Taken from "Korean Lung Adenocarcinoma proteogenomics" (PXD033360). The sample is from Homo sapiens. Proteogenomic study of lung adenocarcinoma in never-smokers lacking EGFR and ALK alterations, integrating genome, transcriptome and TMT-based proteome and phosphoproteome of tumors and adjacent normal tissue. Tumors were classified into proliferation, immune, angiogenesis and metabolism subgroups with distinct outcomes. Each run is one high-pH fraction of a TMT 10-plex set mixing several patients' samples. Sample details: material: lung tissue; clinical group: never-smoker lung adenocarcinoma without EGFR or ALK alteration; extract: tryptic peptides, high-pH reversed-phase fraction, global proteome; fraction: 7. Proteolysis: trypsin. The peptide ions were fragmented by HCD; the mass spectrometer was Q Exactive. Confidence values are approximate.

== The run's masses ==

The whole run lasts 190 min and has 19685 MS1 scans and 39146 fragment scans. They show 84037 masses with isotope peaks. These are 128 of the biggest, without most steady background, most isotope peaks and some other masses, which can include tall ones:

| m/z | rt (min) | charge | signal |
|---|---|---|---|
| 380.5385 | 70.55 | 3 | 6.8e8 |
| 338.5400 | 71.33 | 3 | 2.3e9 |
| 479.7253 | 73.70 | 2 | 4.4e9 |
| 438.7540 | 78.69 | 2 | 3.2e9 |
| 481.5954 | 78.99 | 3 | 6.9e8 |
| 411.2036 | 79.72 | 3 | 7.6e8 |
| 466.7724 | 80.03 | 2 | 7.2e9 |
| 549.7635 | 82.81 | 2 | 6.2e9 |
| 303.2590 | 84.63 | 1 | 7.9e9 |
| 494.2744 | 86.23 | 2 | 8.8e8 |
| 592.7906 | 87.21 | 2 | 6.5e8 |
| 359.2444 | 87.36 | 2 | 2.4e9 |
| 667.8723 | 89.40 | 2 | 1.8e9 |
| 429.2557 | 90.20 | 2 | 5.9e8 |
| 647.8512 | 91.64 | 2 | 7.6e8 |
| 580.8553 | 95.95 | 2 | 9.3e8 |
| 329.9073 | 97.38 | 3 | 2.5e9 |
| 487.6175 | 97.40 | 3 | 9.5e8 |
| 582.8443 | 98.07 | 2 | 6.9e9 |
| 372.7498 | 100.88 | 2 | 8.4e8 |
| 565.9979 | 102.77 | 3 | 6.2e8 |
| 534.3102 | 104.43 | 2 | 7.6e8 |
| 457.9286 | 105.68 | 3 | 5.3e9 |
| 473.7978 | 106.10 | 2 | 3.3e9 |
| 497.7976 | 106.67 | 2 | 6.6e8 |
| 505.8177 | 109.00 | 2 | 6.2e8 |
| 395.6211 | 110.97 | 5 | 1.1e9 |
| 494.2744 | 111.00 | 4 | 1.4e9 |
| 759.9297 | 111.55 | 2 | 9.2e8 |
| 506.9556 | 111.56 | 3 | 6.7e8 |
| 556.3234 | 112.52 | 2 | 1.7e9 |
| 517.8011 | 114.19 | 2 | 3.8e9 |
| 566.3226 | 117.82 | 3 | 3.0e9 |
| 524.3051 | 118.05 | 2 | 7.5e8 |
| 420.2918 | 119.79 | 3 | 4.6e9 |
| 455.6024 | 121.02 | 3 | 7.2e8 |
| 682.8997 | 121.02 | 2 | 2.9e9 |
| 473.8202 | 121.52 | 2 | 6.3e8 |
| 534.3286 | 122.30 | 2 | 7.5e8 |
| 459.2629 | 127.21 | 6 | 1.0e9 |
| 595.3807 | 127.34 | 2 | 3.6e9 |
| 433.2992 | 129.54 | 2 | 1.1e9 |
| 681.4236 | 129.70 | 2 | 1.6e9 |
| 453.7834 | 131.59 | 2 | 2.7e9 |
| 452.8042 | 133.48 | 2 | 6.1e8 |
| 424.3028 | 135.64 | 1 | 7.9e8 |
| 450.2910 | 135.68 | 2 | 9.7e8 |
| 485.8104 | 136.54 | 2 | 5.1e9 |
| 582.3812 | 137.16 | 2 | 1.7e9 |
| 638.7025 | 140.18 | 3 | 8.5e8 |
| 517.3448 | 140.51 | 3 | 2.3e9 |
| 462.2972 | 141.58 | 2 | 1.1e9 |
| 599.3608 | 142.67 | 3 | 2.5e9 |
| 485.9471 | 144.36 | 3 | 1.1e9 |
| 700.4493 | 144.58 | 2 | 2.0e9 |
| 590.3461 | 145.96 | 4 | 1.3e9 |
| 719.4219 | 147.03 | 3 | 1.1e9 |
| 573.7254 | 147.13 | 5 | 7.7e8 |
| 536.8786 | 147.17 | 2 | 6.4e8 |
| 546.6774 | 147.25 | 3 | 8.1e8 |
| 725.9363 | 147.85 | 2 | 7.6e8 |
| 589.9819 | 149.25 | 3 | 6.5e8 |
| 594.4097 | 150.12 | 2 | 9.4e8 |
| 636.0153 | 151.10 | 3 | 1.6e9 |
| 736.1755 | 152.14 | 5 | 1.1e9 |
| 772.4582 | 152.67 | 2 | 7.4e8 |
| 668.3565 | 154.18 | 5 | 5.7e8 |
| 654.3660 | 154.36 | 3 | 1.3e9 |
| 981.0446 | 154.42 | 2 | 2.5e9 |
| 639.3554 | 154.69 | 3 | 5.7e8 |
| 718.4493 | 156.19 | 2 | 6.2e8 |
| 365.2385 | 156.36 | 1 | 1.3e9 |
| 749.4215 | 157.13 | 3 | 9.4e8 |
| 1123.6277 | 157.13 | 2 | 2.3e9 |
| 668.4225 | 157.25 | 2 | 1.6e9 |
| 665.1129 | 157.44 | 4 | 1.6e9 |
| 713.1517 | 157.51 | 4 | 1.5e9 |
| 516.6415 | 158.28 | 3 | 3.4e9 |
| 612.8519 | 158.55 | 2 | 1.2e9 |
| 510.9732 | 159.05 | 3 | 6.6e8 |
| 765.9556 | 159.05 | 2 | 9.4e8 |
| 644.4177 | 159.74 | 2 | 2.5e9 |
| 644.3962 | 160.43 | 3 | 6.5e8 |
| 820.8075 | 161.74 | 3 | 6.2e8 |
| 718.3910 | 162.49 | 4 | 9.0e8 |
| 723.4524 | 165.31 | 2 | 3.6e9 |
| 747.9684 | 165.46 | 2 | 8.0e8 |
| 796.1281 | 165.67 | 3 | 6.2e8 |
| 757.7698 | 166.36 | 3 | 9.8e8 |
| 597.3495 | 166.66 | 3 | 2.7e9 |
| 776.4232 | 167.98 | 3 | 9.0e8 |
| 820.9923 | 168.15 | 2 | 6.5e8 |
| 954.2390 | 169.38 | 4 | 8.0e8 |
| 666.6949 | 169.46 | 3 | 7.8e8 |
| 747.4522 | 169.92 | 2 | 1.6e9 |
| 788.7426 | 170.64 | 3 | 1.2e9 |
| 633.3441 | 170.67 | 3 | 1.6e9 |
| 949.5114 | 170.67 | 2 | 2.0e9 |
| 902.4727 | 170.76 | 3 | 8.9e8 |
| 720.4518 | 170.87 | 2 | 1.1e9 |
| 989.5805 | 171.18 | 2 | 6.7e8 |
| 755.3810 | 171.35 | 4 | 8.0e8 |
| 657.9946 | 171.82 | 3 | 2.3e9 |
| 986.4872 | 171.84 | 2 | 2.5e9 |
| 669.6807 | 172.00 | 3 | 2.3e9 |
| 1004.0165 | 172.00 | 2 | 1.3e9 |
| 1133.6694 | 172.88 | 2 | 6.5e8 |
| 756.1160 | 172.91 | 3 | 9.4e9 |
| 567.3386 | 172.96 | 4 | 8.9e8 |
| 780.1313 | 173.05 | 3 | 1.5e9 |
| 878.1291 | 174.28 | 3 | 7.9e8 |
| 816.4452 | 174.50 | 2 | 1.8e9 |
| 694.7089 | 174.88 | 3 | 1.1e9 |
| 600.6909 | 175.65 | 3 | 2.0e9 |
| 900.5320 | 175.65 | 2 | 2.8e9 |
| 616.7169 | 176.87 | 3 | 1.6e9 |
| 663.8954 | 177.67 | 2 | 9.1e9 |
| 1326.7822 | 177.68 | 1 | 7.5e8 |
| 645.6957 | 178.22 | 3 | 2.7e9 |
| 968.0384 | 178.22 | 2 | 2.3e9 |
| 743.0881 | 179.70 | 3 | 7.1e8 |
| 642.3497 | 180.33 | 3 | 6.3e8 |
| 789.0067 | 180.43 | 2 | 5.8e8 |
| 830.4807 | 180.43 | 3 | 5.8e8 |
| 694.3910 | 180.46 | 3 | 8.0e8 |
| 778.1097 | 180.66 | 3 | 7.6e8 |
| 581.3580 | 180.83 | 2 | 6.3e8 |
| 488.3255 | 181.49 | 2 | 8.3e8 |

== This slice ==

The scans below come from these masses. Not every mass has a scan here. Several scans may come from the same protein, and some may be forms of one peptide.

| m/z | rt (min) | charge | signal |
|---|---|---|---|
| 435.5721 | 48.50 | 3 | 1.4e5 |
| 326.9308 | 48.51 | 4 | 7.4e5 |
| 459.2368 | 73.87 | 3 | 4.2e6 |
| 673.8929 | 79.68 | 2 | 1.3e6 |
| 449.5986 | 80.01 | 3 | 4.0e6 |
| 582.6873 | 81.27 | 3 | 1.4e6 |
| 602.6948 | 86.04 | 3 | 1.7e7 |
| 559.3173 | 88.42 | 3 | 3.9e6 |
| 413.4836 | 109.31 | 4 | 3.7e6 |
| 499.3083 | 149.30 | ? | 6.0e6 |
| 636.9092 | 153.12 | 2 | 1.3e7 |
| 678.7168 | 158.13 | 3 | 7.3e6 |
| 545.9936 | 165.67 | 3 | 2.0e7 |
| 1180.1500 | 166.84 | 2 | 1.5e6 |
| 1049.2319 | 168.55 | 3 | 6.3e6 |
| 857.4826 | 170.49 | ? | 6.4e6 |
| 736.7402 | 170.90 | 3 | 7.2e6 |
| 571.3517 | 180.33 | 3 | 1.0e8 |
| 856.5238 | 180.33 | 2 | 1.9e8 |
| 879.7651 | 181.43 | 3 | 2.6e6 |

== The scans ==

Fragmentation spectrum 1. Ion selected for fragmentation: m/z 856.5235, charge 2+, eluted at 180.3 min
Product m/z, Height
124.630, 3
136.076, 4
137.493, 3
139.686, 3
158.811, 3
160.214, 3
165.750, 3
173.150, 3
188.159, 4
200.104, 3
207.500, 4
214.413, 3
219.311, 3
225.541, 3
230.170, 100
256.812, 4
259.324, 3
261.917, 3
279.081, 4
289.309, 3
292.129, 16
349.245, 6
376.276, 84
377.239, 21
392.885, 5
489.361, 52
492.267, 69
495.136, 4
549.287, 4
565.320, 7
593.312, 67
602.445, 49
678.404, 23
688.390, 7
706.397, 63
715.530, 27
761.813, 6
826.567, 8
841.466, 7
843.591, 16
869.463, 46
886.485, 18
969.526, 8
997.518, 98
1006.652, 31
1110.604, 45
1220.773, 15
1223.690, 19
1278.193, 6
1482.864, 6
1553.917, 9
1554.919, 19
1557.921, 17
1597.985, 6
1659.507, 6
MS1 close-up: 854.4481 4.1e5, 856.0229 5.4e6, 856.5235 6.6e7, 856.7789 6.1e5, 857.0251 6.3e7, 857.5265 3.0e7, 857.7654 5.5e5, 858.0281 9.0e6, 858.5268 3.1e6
Putative IDs:
1. [+229.1629]-FDTIYQILLK[+229.1629] (0.99)
Annotation: immonium Y (136.076) | tag ion (230.170) | internal YQ (292.129) | a1 (349.245) | y1 (376.276) | b1 (377.239) | y2 (489.361) | b2 (492.267) | a3 (565.320) | b3 (593.312) | y3 (602.445) | a4 (678.404) | b4-H2O (688.390) | b4 (706.397) | y4 (715.530) | y5-NH3 (826.567) | a5 (841.466) | y5 (843.591) | b5 (869.463) | a6 (969.526) | b6 (997.518) | y6 (1006.652) | b7 (1110.604) | y8 (1220.773) | b8 (1223.690)

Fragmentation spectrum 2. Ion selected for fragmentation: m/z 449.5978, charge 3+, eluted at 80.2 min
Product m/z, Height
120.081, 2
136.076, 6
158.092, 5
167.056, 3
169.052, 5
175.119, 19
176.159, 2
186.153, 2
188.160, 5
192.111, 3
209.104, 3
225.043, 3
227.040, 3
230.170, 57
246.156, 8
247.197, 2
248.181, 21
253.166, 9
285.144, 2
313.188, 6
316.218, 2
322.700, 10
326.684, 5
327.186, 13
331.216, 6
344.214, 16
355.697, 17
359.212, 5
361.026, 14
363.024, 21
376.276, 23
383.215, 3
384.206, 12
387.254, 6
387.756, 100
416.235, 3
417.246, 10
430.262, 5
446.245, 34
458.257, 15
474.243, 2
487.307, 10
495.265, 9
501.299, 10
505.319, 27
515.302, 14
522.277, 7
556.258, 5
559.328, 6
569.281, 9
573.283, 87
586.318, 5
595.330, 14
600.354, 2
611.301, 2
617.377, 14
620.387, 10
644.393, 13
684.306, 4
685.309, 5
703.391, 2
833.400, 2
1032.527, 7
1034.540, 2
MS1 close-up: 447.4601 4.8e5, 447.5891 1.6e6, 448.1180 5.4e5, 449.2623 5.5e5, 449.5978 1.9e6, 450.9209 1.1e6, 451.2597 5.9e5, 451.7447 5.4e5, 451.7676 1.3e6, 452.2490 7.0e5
Putative IDs:
1. [+229.1629]-NNDLREK[+229.1629] (0.99)
Annotation: tag ion (230.170) | y2++ (253.166) | a1 (316.218) | y3-NH3++ (322.700) | y3++ (331.216) | b1 (344.214) | y1 (376.276) | y4++ (387.756) | a2 (430.262) | b2 (458.257) | y2-H2O (487.307) | y2 (505.319) | b3-NH3 (556.258) | b3 (573.283) | y3-NH3 (644.393)

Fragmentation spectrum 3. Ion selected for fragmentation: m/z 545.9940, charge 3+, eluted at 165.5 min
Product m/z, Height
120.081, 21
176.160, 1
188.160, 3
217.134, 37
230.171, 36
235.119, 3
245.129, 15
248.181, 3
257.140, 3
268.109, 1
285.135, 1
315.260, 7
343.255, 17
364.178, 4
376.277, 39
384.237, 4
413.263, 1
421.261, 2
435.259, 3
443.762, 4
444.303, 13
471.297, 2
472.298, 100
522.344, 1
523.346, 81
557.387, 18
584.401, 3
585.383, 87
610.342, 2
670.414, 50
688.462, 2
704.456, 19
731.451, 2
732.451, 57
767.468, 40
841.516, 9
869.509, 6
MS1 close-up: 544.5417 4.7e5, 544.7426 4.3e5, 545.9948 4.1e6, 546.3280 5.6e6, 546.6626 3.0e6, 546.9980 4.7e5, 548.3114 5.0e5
Putative IDs:
1. [+229.1629]-LEIFHPFFK[+229.1629] (0.99)
Annotation: immonium F (120.081) | internal PF-CO (217.134) | tag ion (230.171) | internal HP (235.119) | internal PF (245.129) | internal FH-CO (257.140) | internal FH (285.135) | a1 (315.260) | b1 (343.255) | y1 (376.277) | y4++ (384.237) | b5++ (435.259) | a2 (444.303) | b2 (472.298) | y2 (523.346) | a3 (557.387) | b3 (585.383) | y3 (670.414) | a4 (704.456) | b4 (732.451) | y4 (767.468) | a5 (841.516) | b5 (869.509)

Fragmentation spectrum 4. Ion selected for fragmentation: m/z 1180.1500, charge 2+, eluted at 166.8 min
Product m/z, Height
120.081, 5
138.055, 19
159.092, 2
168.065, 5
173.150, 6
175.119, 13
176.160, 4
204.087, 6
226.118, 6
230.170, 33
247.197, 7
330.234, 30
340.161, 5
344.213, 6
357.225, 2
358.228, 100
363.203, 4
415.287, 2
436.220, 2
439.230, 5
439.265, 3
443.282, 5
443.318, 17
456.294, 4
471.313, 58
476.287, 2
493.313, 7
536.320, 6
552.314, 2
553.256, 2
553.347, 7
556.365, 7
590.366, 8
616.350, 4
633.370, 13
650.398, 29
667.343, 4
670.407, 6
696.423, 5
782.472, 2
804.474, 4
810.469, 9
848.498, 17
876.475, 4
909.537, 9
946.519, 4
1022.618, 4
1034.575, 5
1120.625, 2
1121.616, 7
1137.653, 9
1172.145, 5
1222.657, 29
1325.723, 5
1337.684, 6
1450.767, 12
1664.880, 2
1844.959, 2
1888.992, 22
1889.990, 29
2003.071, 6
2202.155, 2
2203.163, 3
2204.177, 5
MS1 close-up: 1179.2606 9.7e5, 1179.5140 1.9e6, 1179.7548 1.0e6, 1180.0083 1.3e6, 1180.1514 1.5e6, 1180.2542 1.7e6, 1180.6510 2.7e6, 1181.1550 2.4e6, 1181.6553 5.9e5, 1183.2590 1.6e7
Putative IDs:
1. [+229.1629]-QLPQNVLDTSWPTPPPALR (0.99)
Annotation: immonium W (159.092) | y1 (175.119) | internal PQ (226.118) | tag ion (230.170) | a1 (330.234) | internal PQN (340.161) | b1 (358.228) | internal PPPA (363.203) | internal PQNV (439.230) | y4-NH3 (439.265) | a2 (443.318) | y4 (456.294) | b2 (471.313) | internal PPPAL (476.287) | y5-NH3 (536.320) | internal PQNVL (552.314) | y5 (553.347) | y6-NH3 (633.370) | y6 (650.398) | internal PQNVLD (667.343) | b4 (696.423) | a5 (782.472) | b5 (810.469) | y8 (848.498) | b6 (909.537) | b7 (1022.618) | y9 (1034.575) | b8-NH3 (1120.625) | y10 (1121.616) | b8 (1137.653) | y11 (1222.657) | b10 (1325.723) | y12 (1337.684) | y13 (1450.767) | y17 (1888.992) | y17 iso1 (1889.990)

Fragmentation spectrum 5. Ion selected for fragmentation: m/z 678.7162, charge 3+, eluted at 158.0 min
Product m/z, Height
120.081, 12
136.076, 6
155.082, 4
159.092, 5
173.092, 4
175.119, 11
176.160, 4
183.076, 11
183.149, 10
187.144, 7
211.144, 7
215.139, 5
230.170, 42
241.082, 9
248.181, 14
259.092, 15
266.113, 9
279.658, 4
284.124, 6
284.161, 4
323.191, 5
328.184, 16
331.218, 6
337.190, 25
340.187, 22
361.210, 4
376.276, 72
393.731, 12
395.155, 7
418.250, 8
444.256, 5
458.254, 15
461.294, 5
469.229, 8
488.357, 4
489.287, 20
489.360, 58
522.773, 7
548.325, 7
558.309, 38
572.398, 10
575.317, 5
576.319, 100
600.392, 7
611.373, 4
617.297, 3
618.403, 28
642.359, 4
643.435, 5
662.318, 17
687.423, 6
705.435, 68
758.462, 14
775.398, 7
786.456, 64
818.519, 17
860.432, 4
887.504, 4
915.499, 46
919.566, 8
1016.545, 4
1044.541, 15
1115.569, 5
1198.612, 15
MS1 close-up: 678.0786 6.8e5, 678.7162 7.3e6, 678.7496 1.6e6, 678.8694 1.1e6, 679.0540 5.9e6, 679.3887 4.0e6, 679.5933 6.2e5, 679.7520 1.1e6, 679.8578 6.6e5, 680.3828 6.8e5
Putative IDs:
1. [+229.1629]-TSASPLEEATLSELK[+229.1629] (0.99)
Annotation: internal AT-H2O (155.082) | internal AT (173.092) | internal PL-CO (183.149) | internal TL-CO (187.144) | internal PL (211.144) | internal TL (215.139) | tag ion (230.170) | internal EE-H2O (241.082) | internal EE (259.092) | b1 (331.218) | internal PLE (340.187) | y1 (376.276) | b2 (418.250) | a3 (461.294) | internal PLEE (469.229) | b3 (489.287) | y2 (489.360) | a4 (548.325) | b4-H2O (558.309) | b4 (576.319) | y3-H2O (600.392) | y3 (618.403) | y4-H2O (687.423) | y4 (705.435) | a6 (758.462) | b6 (786.456) | y5 (818.519) | a7 (887.504) | b7 (915.499) | y6 (919.566) | a8 (1016.545) | b8 (1044.541) | b9 (1115.569) | b10-H2O (1198.612)

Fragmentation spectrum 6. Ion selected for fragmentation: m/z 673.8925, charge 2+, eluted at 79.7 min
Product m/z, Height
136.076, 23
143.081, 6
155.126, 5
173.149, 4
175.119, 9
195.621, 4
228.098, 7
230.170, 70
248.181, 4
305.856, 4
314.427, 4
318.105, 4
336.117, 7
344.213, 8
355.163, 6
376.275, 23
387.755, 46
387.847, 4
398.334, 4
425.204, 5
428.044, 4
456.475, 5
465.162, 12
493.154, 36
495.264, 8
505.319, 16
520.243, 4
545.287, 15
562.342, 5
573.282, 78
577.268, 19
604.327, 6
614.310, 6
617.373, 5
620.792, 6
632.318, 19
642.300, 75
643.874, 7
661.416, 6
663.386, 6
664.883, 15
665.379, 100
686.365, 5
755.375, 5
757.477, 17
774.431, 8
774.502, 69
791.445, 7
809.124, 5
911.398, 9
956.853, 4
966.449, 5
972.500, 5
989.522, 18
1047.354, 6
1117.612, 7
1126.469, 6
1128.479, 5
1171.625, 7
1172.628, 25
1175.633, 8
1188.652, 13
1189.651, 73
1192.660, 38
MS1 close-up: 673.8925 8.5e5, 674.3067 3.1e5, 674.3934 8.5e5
The same neutral mass as scan 2, in a different charge state. Shared peaks include scan 2's b1, b3, y1, y2 and y4++.
Putative IDs:
1. [+229.1629]-NNDLREK[+229.1629] (0.90)
Annotation: tag ion (230.170) | b1 (344.213) | y1 (376.275) | y4++ (387.755) | y2 (505.319) | a3 (545.287) | b3 (573.282) | y3 (661.416) | precursor-H2O++ (664.883) | precursor-NH3++ (665.379) | b4 (686.365) | y4-NH3 (757.477) | y4 (774.502)

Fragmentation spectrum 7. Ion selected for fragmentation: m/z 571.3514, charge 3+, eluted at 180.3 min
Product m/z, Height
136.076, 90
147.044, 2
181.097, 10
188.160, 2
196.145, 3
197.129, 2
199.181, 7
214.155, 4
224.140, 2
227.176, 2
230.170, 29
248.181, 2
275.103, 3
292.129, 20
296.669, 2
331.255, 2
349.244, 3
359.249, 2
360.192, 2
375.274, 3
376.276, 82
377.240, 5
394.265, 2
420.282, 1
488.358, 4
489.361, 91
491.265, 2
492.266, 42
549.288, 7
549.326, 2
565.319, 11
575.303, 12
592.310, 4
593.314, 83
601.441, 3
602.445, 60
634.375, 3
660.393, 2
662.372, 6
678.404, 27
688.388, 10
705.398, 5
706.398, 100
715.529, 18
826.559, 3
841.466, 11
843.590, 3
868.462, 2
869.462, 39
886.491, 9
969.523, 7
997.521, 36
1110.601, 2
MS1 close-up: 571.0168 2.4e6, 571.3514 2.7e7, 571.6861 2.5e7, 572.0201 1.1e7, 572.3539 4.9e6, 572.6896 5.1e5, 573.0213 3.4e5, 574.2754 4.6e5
The same neutral mass as scan 1, in a different charge state and at about the same time. Recurring here: scan 1's b5, b6, b7, y1, y2, y3, y4 and y5.
Putative IDs:
1. [+229.1629]-FDTIYQILLK[+229.1629] (0.99)
Annotation: immonium Y (136.076) | internal IL-CO (199.181) | internal IL (227.176) | tag ion (230.170) | internal YQ (292.129) | a1 (349.244) | y1-NH3 (359.249) | y1 (376.276) | b1 (377.240) | y2 (489.361) | b2 (492.266) | a3 (565.319) | b3-H2O (575.303) | b3 (593.314) | y3 (602.445) | a4 (678.404) | b4-H2O (688.388) | b4 (706.398) | y4 (715.529) | y5-NH3 (826.559) | a5 (841.466) | y5 (843.590) | b5 (869.462) | a6 (969.523) | b6 (997.521) | b7 (1110.601)

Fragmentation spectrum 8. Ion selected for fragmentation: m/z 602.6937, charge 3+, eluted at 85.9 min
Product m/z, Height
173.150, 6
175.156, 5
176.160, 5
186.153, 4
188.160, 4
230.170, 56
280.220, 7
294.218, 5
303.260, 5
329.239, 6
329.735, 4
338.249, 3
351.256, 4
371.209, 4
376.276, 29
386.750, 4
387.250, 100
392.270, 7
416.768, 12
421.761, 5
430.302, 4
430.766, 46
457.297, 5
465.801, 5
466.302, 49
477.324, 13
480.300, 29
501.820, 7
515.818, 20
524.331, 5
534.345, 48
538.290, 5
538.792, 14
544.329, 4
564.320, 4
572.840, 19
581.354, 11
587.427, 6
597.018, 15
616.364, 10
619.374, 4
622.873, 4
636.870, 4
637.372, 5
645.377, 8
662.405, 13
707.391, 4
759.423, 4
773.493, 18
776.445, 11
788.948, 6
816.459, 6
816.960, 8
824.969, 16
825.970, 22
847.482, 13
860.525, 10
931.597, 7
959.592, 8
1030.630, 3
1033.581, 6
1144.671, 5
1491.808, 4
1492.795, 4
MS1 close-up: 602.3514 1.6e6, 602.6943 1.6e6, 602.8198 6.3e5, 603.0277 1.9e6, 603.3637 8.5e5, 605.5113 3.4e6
Putative IDs:
1. [+229.1629]-K[+229.1629]ADSVANQGTK[+229.1629] (0.99)
Annotation: tag ion (230.170) | b1++ (294.218) | b2++ (329.735) | y1 (376.276) | b3++ (387.250) | b4-H2O++ (421.761) | b4++ (430.766) | y2 (477.324) | b5++ (480.300) | b6++ (515.818) | y3 (534.345) | b7++ (572.840) | b1 (587.427) | precursor-NH3+++ (597.018) | b8++ (636.870) | b8++ iso1 (637.372) | y4-NH3 (645.377) | y4 (662.405) | b10-NH3++ (707.391) | y5-NH3 (759.423) | b3 (773.493) | y5 (776.445) | y6 (847.482) | b4 (860.525) | a5 (931.597) | b5 (959.592) | b6 (1030.630) | y8 (1033.581) | b7 (1144.671)

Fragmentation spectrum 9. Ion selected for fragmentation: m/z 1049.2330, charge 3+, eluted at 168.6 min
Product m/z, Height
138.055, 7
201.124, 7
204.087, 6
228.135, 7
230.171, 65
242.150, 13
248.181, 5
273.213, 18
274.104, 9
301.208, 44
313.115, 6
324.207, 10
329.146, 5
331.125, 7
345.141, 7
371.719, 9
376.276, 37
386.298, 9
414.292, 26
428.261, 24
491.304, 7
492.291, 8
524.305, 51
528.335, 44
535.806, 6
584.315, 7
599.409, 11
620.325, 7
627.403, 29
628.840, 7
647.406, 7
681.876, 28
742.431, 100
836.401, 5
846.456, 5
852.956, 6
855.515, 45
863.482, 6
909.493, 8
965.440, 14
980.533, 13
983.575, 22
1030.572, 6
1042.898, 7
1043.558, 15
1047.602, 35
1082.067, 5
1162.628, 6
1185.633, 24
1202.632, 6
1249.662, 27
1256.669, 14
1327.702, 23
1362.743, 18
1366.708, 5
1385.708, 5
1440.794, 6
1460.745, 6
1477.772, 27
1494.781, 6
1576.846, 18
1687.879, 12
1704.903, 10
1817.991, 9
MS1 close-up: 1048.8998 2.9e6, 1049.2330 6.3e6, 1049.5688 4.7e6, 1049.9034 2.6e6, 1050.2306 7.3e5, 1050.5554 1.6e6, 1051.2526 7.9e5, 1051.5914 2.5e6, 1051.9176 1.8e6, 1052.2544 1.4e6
Putative IDs:
1. [+229.1629]-AINVDLQSDAALQVDISDALSERDK[+229.1629] at M+1 (0.99)
Annotation: internal IS (201.124) | internal IN (228.135) | tag ion (230.171) | internal LQ (242.150) | a1 (273.213) | internal SDA (274.104) | b1 (301.208) | internal QSD-H2O (313.115) | y3++ (324.207) | internal NVD (329.146) | internal QSD (331.125) | internal SDAA (345.141) | y1 (376.276) | a2 (386.298) | b2 (414.292) | y2 (491.304) | y7++ (524.305) | b3 (528.335) | a4 (599.409) | b4 (627.403) | y3 (647.406) | y10++ (681.876) | b5 (742.431) | y5-NH3 (846.456) | y13++ (852.956) | b6 (855.515) | y5 (863.482) | y14++ (909.493) | y16++ (980.533) | b7 (983.575) | y7-NH3 (1030.572) | precursor-H2O+++ (1042.898) | y7 (1047.602) | y8 (1162.628) | b9 (1185.633) | y9 (1249.662) | b10 (1256.669) | b11 (1327.702) | y10 (1362.743) | b12 (1440.794) | y11-NH3 (1460.745) | y11 (1477.772) | y12 (1576.846) | y13-NH3 (1687.879) | y13 (1704.903) | y14 (1817.991)

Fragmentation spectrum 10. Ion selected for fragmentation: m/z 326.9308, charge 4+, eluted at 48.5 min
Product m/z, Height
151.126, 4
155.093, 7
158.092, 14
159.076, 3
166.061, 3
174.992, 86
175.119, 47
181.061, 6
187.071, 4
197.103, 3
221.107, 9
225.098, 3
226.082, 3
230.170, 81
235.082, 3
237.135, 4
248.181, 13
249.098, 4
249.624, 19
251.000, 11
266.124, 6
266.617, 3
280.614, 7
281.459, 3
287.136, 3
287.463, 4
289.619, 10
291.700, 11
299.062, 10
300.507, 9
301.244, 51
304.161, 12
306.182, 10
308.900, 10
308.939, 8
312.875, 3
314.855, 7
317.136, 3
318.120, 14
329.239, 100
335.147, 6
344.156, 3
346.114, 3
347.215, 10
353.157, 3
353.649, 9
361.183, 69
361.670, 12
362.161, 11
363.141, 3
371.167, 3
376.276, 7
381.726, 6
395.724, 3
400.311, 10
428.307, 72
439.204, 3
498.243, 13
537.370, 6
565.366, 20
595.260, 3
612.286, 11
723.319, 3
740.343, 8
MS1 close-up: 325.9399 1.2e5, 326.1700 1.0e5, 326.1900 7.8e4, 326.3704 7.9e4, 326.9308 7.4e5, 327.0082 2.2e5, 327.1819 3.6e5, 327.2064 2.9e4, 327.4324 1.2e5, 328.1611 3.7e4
Putative IDs:
1. [+229.1629]-VVHQNHGER (0.99)
Annotation: y1-NH3 (158.092) | internal GE-CO (159.076) | y1 (175.119) | internal GE (187.071) | tag ion (230.170) | internal VH (237.135) | y4++ (249.624) | internal HQ (266.124) | y2-NH3 (287.136) | a1 (301.244) | y2 (304.161) | b1 (329.239) | y3-NH3 (344.156) | b4++ (347.215) | y3 (361.183) | y6-H2O++ (361.670) | y6-NH3++ (362.161) | b5-NH3++ (395.724) | a2 (400.311) | b2 (428.307) | y7++ (439.204) | y4 (498.243) | a3 (537.370) | b3 (565.366) | y5-NH3 (595.260) | y5 (612.286) | y6-NH3 (723.319) | y6 (740.343)

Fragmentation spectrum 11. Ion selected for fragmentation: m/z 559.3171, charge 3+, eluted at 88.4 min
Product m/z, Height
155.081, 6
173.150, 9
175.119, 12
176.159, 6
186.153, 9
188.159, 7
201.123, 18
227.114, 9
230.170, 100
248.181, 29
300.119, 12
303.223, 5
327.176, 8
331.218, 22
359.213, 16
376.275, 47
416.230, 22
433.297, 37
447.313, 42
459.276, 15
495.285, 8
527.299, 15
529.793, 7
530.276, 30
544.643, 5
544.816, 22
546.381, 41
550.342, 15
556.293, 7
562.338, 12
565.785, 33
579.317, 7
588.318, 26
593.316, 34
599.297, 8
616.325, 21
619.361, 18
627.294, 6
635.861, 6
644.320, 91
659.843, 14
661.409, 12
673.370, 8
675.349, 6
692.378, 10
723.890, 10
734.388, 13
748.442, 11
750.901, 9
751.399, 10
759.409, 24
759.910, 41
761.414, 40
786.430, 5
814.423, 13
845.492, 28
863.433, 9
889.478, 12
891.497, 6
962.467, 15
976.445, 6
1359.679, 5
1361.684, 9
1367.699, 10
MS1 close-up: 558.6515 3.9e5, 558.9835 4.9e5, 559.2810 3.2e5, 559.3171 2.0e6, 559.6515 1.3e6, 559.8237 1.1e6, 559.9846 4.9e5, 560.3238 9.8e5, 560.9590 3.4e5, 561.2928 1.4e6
Putative IDs:
1. [+229.1629]-TQESRPSDLGK[+229.1629] (0.99)
Annotation: tag ion (230.170) | internal PSD (300.119) | a1 (303.223) | b1 (331.218) | y1 (376.275) | b5++ (416.230) | y2 (433.297) | b2 (459.276) | y8++ (544.816) | y3 (546.381) | b8++ (565.785) | b3 (588.318) | y4 (661.409) | y10++ (673.370) | b4 (675.349) | y5 (748.442) | b5-NH3 (814.423) | y6 (845.492)

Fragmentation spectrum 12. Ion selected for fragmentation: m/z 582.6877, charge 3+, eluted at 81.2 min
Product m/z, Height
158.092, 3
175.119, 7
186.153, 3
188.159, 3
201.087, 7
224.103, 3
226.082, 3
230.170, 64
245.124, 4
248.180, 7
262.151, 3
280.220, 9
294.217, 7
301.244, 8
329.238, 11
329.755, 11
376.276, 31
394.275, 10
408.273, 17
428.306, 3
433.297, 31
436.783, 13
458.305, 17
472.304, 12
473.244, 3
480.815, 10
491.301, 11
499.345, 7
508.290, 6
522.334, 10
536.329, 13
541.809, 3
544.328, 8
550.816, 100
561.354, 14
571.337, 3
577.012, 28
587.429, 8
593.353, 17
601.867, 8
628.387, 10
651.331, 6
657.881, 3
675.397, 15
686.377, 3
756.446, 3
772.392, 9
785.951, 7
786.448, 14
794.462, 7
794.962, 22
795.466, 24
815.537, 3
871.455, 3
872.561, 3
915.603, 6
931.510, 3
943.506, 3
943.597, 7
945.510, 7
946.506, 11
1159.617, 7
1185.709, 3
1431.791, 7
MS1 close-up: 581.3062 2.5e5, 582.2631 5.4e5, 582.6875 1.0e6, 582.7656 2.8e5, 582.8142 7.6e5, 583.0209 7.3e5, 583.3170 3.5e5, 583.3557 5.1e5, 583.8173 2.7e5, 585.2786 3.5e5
Putative IDs:
1. [+229.1629]-K[+229.1629]VEGAQNQGK[+229.1629] (0.99)
Annotation: tag ion (230.170) | b1++ (294.217) | y1 (376.276) | b3++ (408.273) | y2 (433.297) | b4++ (436.783) | b5++ (472.304) | b6++ (536.329) | y3-NH3 (544.328) | y3 (561.354) | precursor-NH3+++ (577.012) | b1 (587.429) | b7++ (593.353) | y4 (675.397) | b3 (815.537) | b4 (872.561) | a5 (915.603) | y7 (931.510) | b5 (943.597) | y9 (1159.617) | b7 (1185.709)

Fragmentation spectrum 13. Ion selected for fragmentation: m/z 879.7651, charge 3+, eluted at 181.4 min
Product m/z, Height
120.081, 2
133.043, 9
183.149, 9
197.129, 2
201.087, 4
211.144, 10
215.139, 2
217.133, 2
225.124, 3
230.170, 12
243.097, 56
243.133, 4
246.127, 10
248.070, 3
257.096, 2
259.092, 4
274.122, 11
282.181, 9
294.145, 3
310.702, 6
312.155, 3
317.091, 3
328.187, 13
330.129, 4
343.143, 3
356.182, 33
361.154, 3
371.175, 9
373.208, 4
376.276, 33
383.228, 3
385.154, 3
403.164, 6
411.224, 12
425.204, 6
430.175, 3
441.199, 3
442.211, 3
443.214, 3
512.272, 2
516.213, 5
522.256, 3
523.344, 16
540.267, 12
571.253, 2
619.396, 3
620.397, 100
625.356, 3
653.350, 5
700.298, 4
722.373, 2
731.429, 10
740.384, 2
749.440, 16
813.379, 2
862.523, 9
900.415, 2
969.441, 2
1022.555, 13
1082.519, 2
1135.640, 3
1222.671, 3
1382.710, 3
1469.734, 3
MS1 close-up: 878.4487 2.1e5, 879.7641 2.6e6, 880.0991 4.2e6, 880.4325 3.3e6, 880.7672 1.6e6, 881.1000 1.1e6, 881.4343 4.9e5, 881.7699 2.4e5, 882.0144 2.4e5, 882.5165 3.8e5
Putative IDs:
1. [+42.0106]-AELC[+57.0215]PLAEELSC[+57.0215]SIC[+57.0215]LEPFK[+229.1629] (0.99)
Annotation: immonium F (120.081) | immonium C(cam) (133.043) | internal PL-CO (183.149) | internal AE (201.087) | internal PL (211.144) | internal EL-CO (215.139) | internal EL-H2O (225.124) | tag ion (230.170) | b2 (243.097) | internal EL (243.133) | internal LC[+57.0215]-CO (246.127) | internal SC[+57.0215] (248.070) | internal EE (259.092) | internal LC[+57.0215] (274.122) | internal PLA (282.181) | y3++ (310.702) | a3 (328.187) | internal AEE (330.129) | internal LSC[+57.0215]-H2O (343.143) | b3 (356.182) | internal LSC[+57.0215] (361.154) | internal LC[+57.0215]P (371.175) | y1 (376.276) | internal ELC[+57.0215]-H2O (385.154) | internal ELC[+57.0215] (403.164) | internal PLAE (411.224) | internal C[+57.0215]PLA (442.211) | internal LAEE (443.214) | b4 (516.213) | y2 (523.344) | internal PLAEE (540.267) | y3 (620.397) | internal PLAEEL (653.350) | y4-H2O (731.429) | y4 (749.440) | y5 (862.523) | y6 (1022.555) | y7 (1135.640) | y8 (1222.671) | y9 (1382.710) | y10 (1469.734)

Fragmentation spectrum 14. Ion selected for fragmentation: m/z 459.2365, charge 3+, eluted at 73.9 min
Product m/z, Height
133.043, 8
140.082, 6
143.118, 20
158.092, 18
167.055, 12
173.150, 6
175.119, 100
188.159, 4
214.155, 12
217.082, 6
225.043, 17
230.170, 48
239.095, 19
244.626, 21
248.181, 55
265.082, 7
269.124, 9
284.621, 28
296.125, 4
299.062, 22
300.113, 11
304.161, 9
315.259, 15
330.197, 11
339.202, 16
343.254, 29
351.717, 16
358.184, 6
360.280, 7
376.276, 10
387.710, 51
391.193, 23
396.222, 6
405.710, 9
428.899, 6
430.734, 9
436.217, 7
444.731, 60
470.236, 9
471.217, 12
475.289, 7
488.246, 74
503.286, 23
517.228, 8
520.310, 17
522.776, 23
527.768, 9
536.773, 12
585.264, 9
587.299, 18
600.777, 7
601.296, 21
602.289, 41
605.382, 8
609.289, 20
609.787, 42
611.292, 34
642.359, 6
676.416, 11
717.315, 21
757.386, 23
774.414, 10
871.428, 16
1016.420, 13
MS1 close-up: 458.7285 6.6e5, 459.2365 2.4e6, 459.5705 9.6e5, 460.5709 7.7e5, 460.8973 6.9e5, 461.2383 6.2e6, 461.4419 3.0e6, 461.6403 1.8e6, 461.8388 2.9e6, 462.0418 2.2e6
Putative IDs:
1. [+229.1629]-LC[+57.0215]RDNPSER (0.99)
Annotation: immonium C(cam) (133.043) | y1-NH3 (158.092) | y1 (175.119) | internal SE (217.082) | tag ion (230.170) | y4++ (244.626) | y2 (304.161) | a1 (315.259) | b3++ (330.197) | b1 (343.254) | b4++ (387.710) | y3 (391.193) | b5-NH3++ (436.217) | b5++ (444.731) | y4-H2O (470.236) | y4-NH3 (471.217) | a2 (475.289) | y4 (488.246) | b2 (503.286) | y8++ (517.228) | b7-H2O++ (527.768) | b7++ (536.773) | y5-NH3 (585.264) | b8++ (601.296) | y5 (602.289) | b3-NH3 (642.359) | y6 (717.315) | b4-NH3 (757.386) | b4 (774.414) | b5-NH3 (871.428) | y8-NH3 (1016.420)

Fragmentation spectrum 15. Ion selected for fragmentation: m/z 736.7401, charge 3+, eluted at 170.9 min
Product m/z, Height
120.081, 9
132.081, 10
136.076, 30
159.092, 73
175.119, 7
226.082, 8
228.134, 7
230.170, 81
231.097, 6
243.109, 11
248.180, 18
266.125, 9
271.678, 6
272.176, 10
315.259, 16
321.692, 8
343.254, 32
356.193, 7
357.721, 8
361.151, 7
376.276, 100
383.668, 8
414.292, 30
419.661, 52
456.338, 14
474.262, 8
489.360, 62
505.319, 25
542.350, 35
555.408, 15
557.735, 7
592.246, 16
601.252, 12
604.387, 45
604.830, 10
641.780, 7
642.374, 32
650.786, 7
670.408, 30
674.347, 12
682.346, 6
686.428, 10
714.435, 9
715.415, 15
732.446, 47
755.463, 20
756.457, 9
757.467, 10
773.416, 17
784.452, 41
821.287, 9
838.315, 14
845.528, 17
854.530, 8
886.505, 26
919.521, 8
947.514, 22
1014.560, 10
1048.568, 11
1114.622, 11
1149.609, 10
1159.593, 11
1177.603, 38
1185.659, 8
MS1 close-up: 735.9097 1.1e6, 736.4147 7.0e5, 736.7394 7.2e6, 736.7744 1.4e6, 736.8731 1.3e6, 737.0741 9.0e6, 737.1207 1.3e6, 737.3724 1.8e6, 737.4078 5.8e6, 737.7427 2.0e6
Putative IDs:
1. [+229.1629]-LAQQNYTEWLQDLK[+229.1629] (0.99)
Annotation: immonium Y (136.076) | immonium W (159.092) | tag ion (230.170) | internal TE (231.097) | internal QN (243.109) | a1 (315.259) | b1 (343.254) | y4-H2O++ (357.721) | y1 (376.276) | b2 (414.292) | y2 (489.360) | b3 (542.350) | y3 (604.387) | b4 (670.408) | y4-H2O (714.435) | y4-NH3 (715.415) | y4 (732.446) | a5 (756.457) | b5 (784.452) | y5 (845.528) | a6 (919.521) | b6 (947.514) | b7 (1048.568) | a8 (1149.609) | b8-H2O (1159.593) | b8 (1177.603)

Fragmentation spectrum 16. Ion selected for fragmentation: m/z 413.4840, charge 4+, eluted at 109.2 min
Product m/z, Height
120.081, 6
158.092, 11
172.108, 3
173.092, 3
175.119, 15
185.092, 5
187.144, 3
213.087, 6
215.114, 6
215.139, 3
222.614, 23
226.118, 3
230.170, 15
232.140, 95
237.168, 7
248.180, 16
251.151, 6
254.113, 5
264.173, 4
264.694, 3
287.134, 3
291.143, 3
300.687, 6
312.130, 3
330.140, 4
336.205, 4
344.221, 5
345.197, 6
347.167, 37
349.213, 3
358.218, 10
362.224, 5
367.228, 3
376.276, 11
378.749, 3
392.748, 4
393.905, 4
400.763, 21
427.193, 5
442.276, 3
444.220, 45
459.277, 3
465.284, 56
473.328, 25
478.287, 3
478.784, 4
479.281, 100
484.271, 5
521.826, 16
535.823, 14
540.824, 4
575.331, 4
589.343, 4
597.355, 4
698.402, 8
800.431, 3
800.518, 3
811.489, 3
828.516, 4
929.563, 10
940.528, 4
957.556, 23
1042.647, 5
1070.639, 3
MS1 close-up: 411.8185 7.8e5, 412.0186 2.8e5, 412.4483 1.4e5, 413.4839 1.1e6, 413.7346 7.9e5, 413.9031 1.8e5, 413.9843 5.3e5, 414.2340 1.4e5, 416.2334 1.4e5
Putative IDs:
1. [+229.1629]-DRLTIELHPDGR (0.99)
Annotation: y1-NH3 (158.092) | y1 (175.119) | internal PD-CO (185.092) | internal LT-CO (187.144) | internal PD (213.087) | y2-NH3 (215.114) | internal LT (215.139) | y4++ (222.614) | tag ion (230.170) | y2 (232.140) | b2++ (251.151) | y5++ (291.143) | y3-NH3 (330.140) | b1 (345.197) | y3 (347.167) | b4-H2O++ (349.213) | b4++ (358.218) | y4-NH3 (427.193) | y4 (444.220) | b6++ (479.281) | b2-NH3 (484.271) | b7++ (535.823) | b3-NH3 (597.355) | b4-NH3 (698.402) | a5 (800.518) | b5-NH3 (811.489) | b5 (828.516) | a6 (929.563) | b6-NH3 (940.528) | b6 (957.556) | a7 (1042.647) | b7 (1070.639)

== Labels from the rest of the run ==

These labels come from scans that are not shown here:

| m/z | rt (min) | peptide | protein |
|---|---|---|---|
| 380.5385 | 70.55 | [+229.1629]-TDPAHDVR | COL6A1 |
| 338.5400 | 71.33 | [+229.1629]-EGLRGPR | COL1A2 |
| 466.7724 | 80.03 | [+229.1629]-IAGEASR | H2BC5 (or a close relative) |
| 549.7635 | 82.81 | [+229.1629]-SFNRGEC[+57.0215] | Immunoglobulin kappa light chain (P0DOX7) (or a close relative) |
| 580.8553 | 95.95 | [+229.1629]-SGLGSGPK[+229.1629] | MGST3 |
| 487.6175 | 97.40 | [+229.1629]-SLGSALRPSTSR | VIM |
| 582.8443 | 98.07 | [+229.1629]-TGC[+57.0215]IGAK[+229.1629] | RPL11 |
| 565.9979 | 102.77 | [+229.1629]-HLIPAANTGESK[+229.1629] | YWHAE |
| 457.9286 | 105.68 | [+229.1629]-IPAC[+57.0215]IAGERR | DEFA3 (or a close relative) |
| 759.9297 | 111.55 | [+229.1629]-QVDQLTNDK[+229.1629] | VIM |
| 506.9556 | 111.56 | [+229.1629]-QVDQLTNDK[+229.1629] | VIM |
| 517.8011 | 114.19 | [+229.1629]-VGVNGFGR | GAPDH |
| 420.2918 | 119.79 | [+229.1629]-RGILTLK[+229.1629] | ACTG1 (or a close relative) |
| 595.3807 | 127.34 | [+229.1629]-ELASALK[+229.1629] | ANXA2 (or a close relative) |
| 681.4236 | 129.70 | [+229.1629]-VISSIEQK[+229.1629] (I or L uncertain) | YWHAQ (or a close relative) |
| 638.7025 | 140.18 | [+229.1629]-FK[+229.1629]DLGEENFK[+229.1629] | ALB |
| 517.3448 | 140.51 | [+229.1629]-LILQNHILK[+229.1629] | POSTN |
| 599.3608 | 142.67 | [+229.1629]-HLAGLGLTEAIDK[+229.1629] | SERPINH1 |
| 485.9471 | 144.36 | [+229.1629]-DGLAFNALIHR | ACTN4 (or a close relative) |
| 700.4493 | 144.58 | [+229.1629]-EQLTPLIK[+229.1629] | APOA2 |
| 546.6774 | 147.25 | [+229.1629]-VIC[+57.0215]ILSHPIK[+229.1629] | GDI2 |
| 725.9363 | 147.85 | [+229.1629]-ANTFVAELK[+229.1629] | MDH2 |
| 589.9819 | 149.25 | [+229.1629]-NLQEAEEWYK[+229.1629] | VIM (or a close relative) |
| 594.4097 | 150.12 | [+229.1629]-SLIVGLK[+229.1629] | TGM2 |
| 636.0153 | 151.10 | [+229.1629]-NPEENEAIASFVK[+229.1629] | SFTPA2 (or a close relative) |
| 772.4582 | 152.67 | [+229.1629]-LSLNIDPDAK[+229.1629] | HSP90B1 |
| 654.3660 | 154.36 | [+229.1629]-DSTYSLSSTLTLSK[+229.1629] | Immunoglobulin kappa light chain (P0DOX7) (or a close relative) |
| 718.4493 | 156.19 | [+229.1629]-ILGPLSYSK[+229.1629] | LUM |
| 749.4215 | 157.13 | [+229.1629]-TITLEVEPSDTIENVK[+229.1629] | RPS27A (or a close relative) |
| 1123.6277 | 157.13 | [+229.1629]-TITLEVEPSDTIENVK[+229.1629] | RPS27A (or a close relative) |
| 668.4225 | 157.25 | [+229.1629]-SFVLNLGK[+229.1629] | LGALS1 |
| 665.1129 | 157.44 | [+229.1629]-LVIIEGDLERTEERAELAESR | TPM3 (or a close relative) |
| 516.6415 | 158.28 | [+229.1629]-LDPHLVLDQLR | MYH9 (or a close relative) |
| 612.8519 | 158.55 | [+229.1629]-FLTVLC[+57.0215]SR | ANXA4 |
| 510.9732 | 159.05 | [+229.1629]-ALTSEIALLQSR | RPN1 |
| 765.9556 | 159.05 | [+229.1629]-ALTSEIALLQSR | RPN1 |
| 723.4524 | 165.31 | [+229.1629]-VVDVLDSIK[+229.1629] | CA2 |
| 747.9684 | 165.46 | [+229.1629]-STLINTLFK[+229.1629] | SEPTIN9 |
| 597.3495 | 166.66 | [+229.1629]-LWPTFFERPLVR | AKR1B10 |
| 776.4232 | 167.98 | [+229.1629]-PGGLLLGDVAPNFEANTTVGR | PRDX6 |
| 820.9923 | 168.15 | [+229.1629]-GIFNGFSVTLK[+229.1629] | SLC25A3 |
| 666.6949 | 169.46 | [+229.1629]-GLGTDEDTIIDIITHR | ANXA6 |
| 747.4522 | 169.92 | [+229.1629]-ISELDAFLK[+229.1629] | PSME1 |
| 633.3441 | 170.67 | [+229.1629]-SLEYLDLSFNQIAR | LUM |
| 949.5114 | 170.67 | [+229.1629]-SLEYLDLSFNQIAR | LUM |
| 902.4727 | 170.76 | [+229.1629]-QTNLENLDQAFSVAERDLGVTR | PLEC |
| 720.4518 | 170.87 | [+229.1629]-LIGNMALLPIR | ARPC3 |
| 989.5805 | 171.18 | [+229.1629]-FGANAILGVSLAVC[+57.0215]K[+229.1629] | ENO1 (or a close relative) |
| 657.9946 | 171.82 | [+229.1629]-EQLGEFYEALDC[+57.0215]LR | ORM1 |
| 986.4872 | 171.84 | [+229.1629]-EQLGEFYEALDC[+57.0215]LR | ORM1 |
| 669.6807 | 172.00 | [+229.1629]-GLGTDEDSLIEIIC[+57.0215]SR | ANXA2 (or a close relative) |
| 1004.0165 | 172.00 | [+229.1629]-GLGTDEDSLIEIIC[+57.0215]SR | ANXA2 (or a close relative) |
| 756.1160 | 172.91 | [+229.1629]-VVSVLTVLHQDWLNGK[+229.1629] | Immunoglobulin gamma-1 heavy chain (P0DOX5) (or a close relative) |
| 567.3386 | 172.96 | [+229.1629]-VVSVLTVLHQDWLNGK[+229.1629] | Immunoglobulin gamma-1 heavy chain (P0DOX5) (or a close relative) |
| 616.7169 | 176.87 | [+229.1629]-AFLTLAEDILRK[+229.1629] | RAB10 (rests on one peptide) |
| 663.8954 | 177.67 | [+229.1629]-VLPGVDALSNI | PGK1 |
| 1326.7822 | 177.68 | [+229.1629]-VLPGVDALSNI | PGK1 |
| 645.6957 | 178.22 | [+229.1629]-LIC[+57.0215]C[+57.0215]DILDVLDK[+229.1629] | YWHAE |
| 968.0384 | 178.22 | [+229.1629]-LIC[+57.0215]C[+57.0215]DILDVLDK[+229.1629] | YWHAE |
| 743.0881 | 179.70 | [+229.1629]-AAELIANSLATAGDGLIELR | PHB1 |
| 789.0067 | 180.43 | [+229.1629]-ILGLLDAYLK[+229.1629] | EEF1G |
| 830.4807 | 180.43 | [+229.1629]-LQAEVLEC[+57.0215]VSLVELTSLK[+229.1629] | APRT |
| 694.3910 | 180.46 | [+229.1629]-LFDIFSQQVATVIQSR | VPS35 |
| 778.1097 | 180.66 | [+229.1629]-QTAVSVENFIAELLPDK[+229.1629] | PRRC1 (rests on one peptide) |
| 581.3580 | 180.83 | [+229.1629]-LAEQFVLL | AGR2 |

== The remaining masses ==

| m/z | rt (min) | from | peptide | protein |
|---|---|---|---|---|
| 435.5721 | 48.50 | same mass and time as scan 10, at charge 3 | [+229.1629]-VVHQNHGER | MYO1C |
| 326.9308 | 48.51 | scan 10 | [+229.1629]-VVHQNHGER | MYO1C |
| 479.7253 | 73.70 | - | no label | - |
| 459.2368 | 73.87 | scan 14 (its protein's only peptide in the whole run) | [+229.1629]-LC[+57.0215]RDNPSER | PRKG1 (rests on one peptide) |
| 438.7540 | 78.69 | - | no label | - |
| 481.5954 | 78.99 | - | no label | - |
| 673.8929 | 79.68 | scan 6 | [+229.1629]-NNDLREK[+229.1629] | RRBP1 (or a close relative) |
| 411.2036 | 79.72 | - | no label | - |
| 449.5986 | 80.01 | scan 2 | [+229.1629]-NNDLREK[+229.1629] | RRBP1 (or a close relative) |
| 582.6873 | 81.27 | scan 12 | [+229.1629]-K[+229.1629]VEGAQNQGK[+229.1629] | RRBP1 |
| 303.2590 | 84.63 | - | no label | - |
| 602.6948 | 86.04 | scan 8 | [+229.1629]-K[+229.1629]ADSVANQGTK[+229.1629] | RRBP1 |
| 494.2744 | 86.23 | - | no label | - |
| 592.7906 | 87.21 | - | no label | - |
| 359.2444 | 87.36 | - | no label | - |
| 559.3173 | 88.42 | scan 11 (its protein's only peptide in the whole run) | [+229.1629]-TQESRPSDLGK[+229.1629] | INPP5D (rests on one peptide) |
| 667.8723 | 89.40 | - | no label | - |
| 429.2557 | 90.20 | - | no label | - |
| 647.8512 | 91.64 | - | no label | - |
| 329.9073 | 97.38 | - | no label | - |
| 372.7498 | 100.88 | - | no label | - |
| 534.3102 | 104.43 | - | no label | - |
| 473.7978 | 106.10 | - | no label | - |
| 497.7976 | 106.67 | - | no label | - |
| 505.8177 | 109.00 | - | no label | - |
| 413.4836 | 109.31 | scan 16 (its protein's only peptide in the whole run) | [+229.1629]-DRLTIELHPDGR | TAF7 (rests on one peptide) |
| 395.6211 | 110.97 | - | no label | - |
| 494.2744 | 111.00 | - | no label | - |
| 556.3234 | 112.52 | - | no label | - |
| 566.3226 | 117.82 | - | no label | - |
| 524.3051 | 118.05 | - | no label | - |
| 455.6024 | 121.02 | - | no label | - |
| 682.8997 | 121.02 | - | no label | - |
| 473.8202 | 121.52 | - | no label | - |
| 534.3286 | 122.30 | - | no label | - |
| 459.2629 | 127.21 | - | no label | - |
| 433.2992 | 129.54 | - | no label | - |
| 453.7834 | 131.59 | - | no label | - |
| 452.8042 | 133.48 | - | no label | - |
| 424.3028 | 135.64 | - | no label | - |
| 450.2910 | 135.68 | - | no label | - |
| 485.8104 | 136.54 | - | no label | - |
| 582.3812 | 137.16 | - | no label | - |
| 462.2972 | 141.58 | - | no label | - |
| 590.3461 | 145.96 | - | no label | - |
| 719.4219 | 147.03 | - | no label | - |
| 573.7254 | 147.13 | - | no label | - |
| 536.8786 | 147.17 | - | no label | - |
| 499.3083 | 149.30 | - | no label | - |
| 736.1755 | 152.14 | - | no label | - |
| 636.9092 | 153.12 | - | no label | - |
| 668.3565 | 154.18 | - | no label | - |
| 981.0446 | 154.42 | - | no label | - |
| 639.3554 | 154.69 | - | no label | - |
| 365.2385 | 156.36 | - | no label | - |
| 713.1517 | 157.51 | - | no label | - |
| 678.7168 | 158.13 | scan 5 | [+229.1629]-TSASPLEEATLSELK[+229.1629] | ATP5PO |
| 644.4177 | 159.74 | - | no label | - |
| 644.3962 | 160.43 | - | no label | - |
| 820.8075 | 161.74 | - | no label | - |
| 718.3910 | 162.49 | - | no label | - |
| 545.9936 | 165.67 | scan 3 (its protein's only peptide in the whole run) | [+229.1629]-LEIFHPFFK[+229.1629] | ARHGAP35 (rests on one peptide) |
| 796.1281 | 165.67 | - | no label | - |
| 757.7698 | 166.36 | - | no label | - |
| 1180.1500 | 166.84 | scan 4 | [+229.1629]-QLPQNVLDTSWPTPPPALR | MYO1C |
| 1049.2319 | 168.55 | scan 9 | [+229.1629]-AINVDLQSDAALQVDISDALSERDK[+229.1629] at M+1 | SNX6 |
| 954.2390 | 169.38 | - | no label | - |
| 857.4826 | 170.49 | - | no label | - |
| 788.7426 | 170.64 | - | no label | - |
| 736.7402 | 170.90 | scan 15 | [+229.1629]-LAQQNYTEWLQDLK[+229.1629] | RRBP1 |
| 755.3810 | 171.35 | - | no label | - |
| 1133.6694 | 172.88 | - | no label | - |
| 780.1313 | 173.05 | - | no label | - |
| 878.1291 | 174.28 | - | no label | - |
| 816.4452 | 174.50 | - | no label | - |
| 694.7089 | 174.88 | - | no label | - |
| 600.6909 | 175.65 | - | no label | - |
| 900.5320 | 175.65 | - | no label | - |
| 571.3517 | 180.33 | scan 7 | [+229.1629]-FDTIYQILLK[+229.1629] | TRIM25 |
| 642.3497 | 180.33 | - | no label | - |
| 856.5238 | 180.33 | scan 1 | [+229.1629]-FDTIYQILLK[+229.1629] | TRIM25 |
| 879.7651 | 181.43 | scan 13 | [+42.0106]-AELC[+57.0215]PLAEELSC[+57.0215]SIC[+57.0215]LEPFK[+229.1629] | TRIM25 |
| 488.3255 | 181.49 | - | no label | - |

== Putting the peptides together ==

- Scans 1, 7 and 13: 2 peptides of E3 ubiquitin/ISG15 ligase TRIM25 (TRIM25, Q14258). These scans cover residues 2-21 and 274-283 of its 630 residues.
- Scans 2, 6, 8, 12 and 15: 4 peptides of Ribosome-binding protein 1 (RRBP1, Q9P2E9). These scans cover residues 301-310, 549-559, 1017-1023 and 1077-1090 of its 1410 residues. 1 of the peptides could also come from a close relative.
- Scans 4 and 10: 2 peptides of Unconventional myosin-Ic (MYO1C, O00159). These scans cover residues 227-235 and 823-841 of its 1063 residues.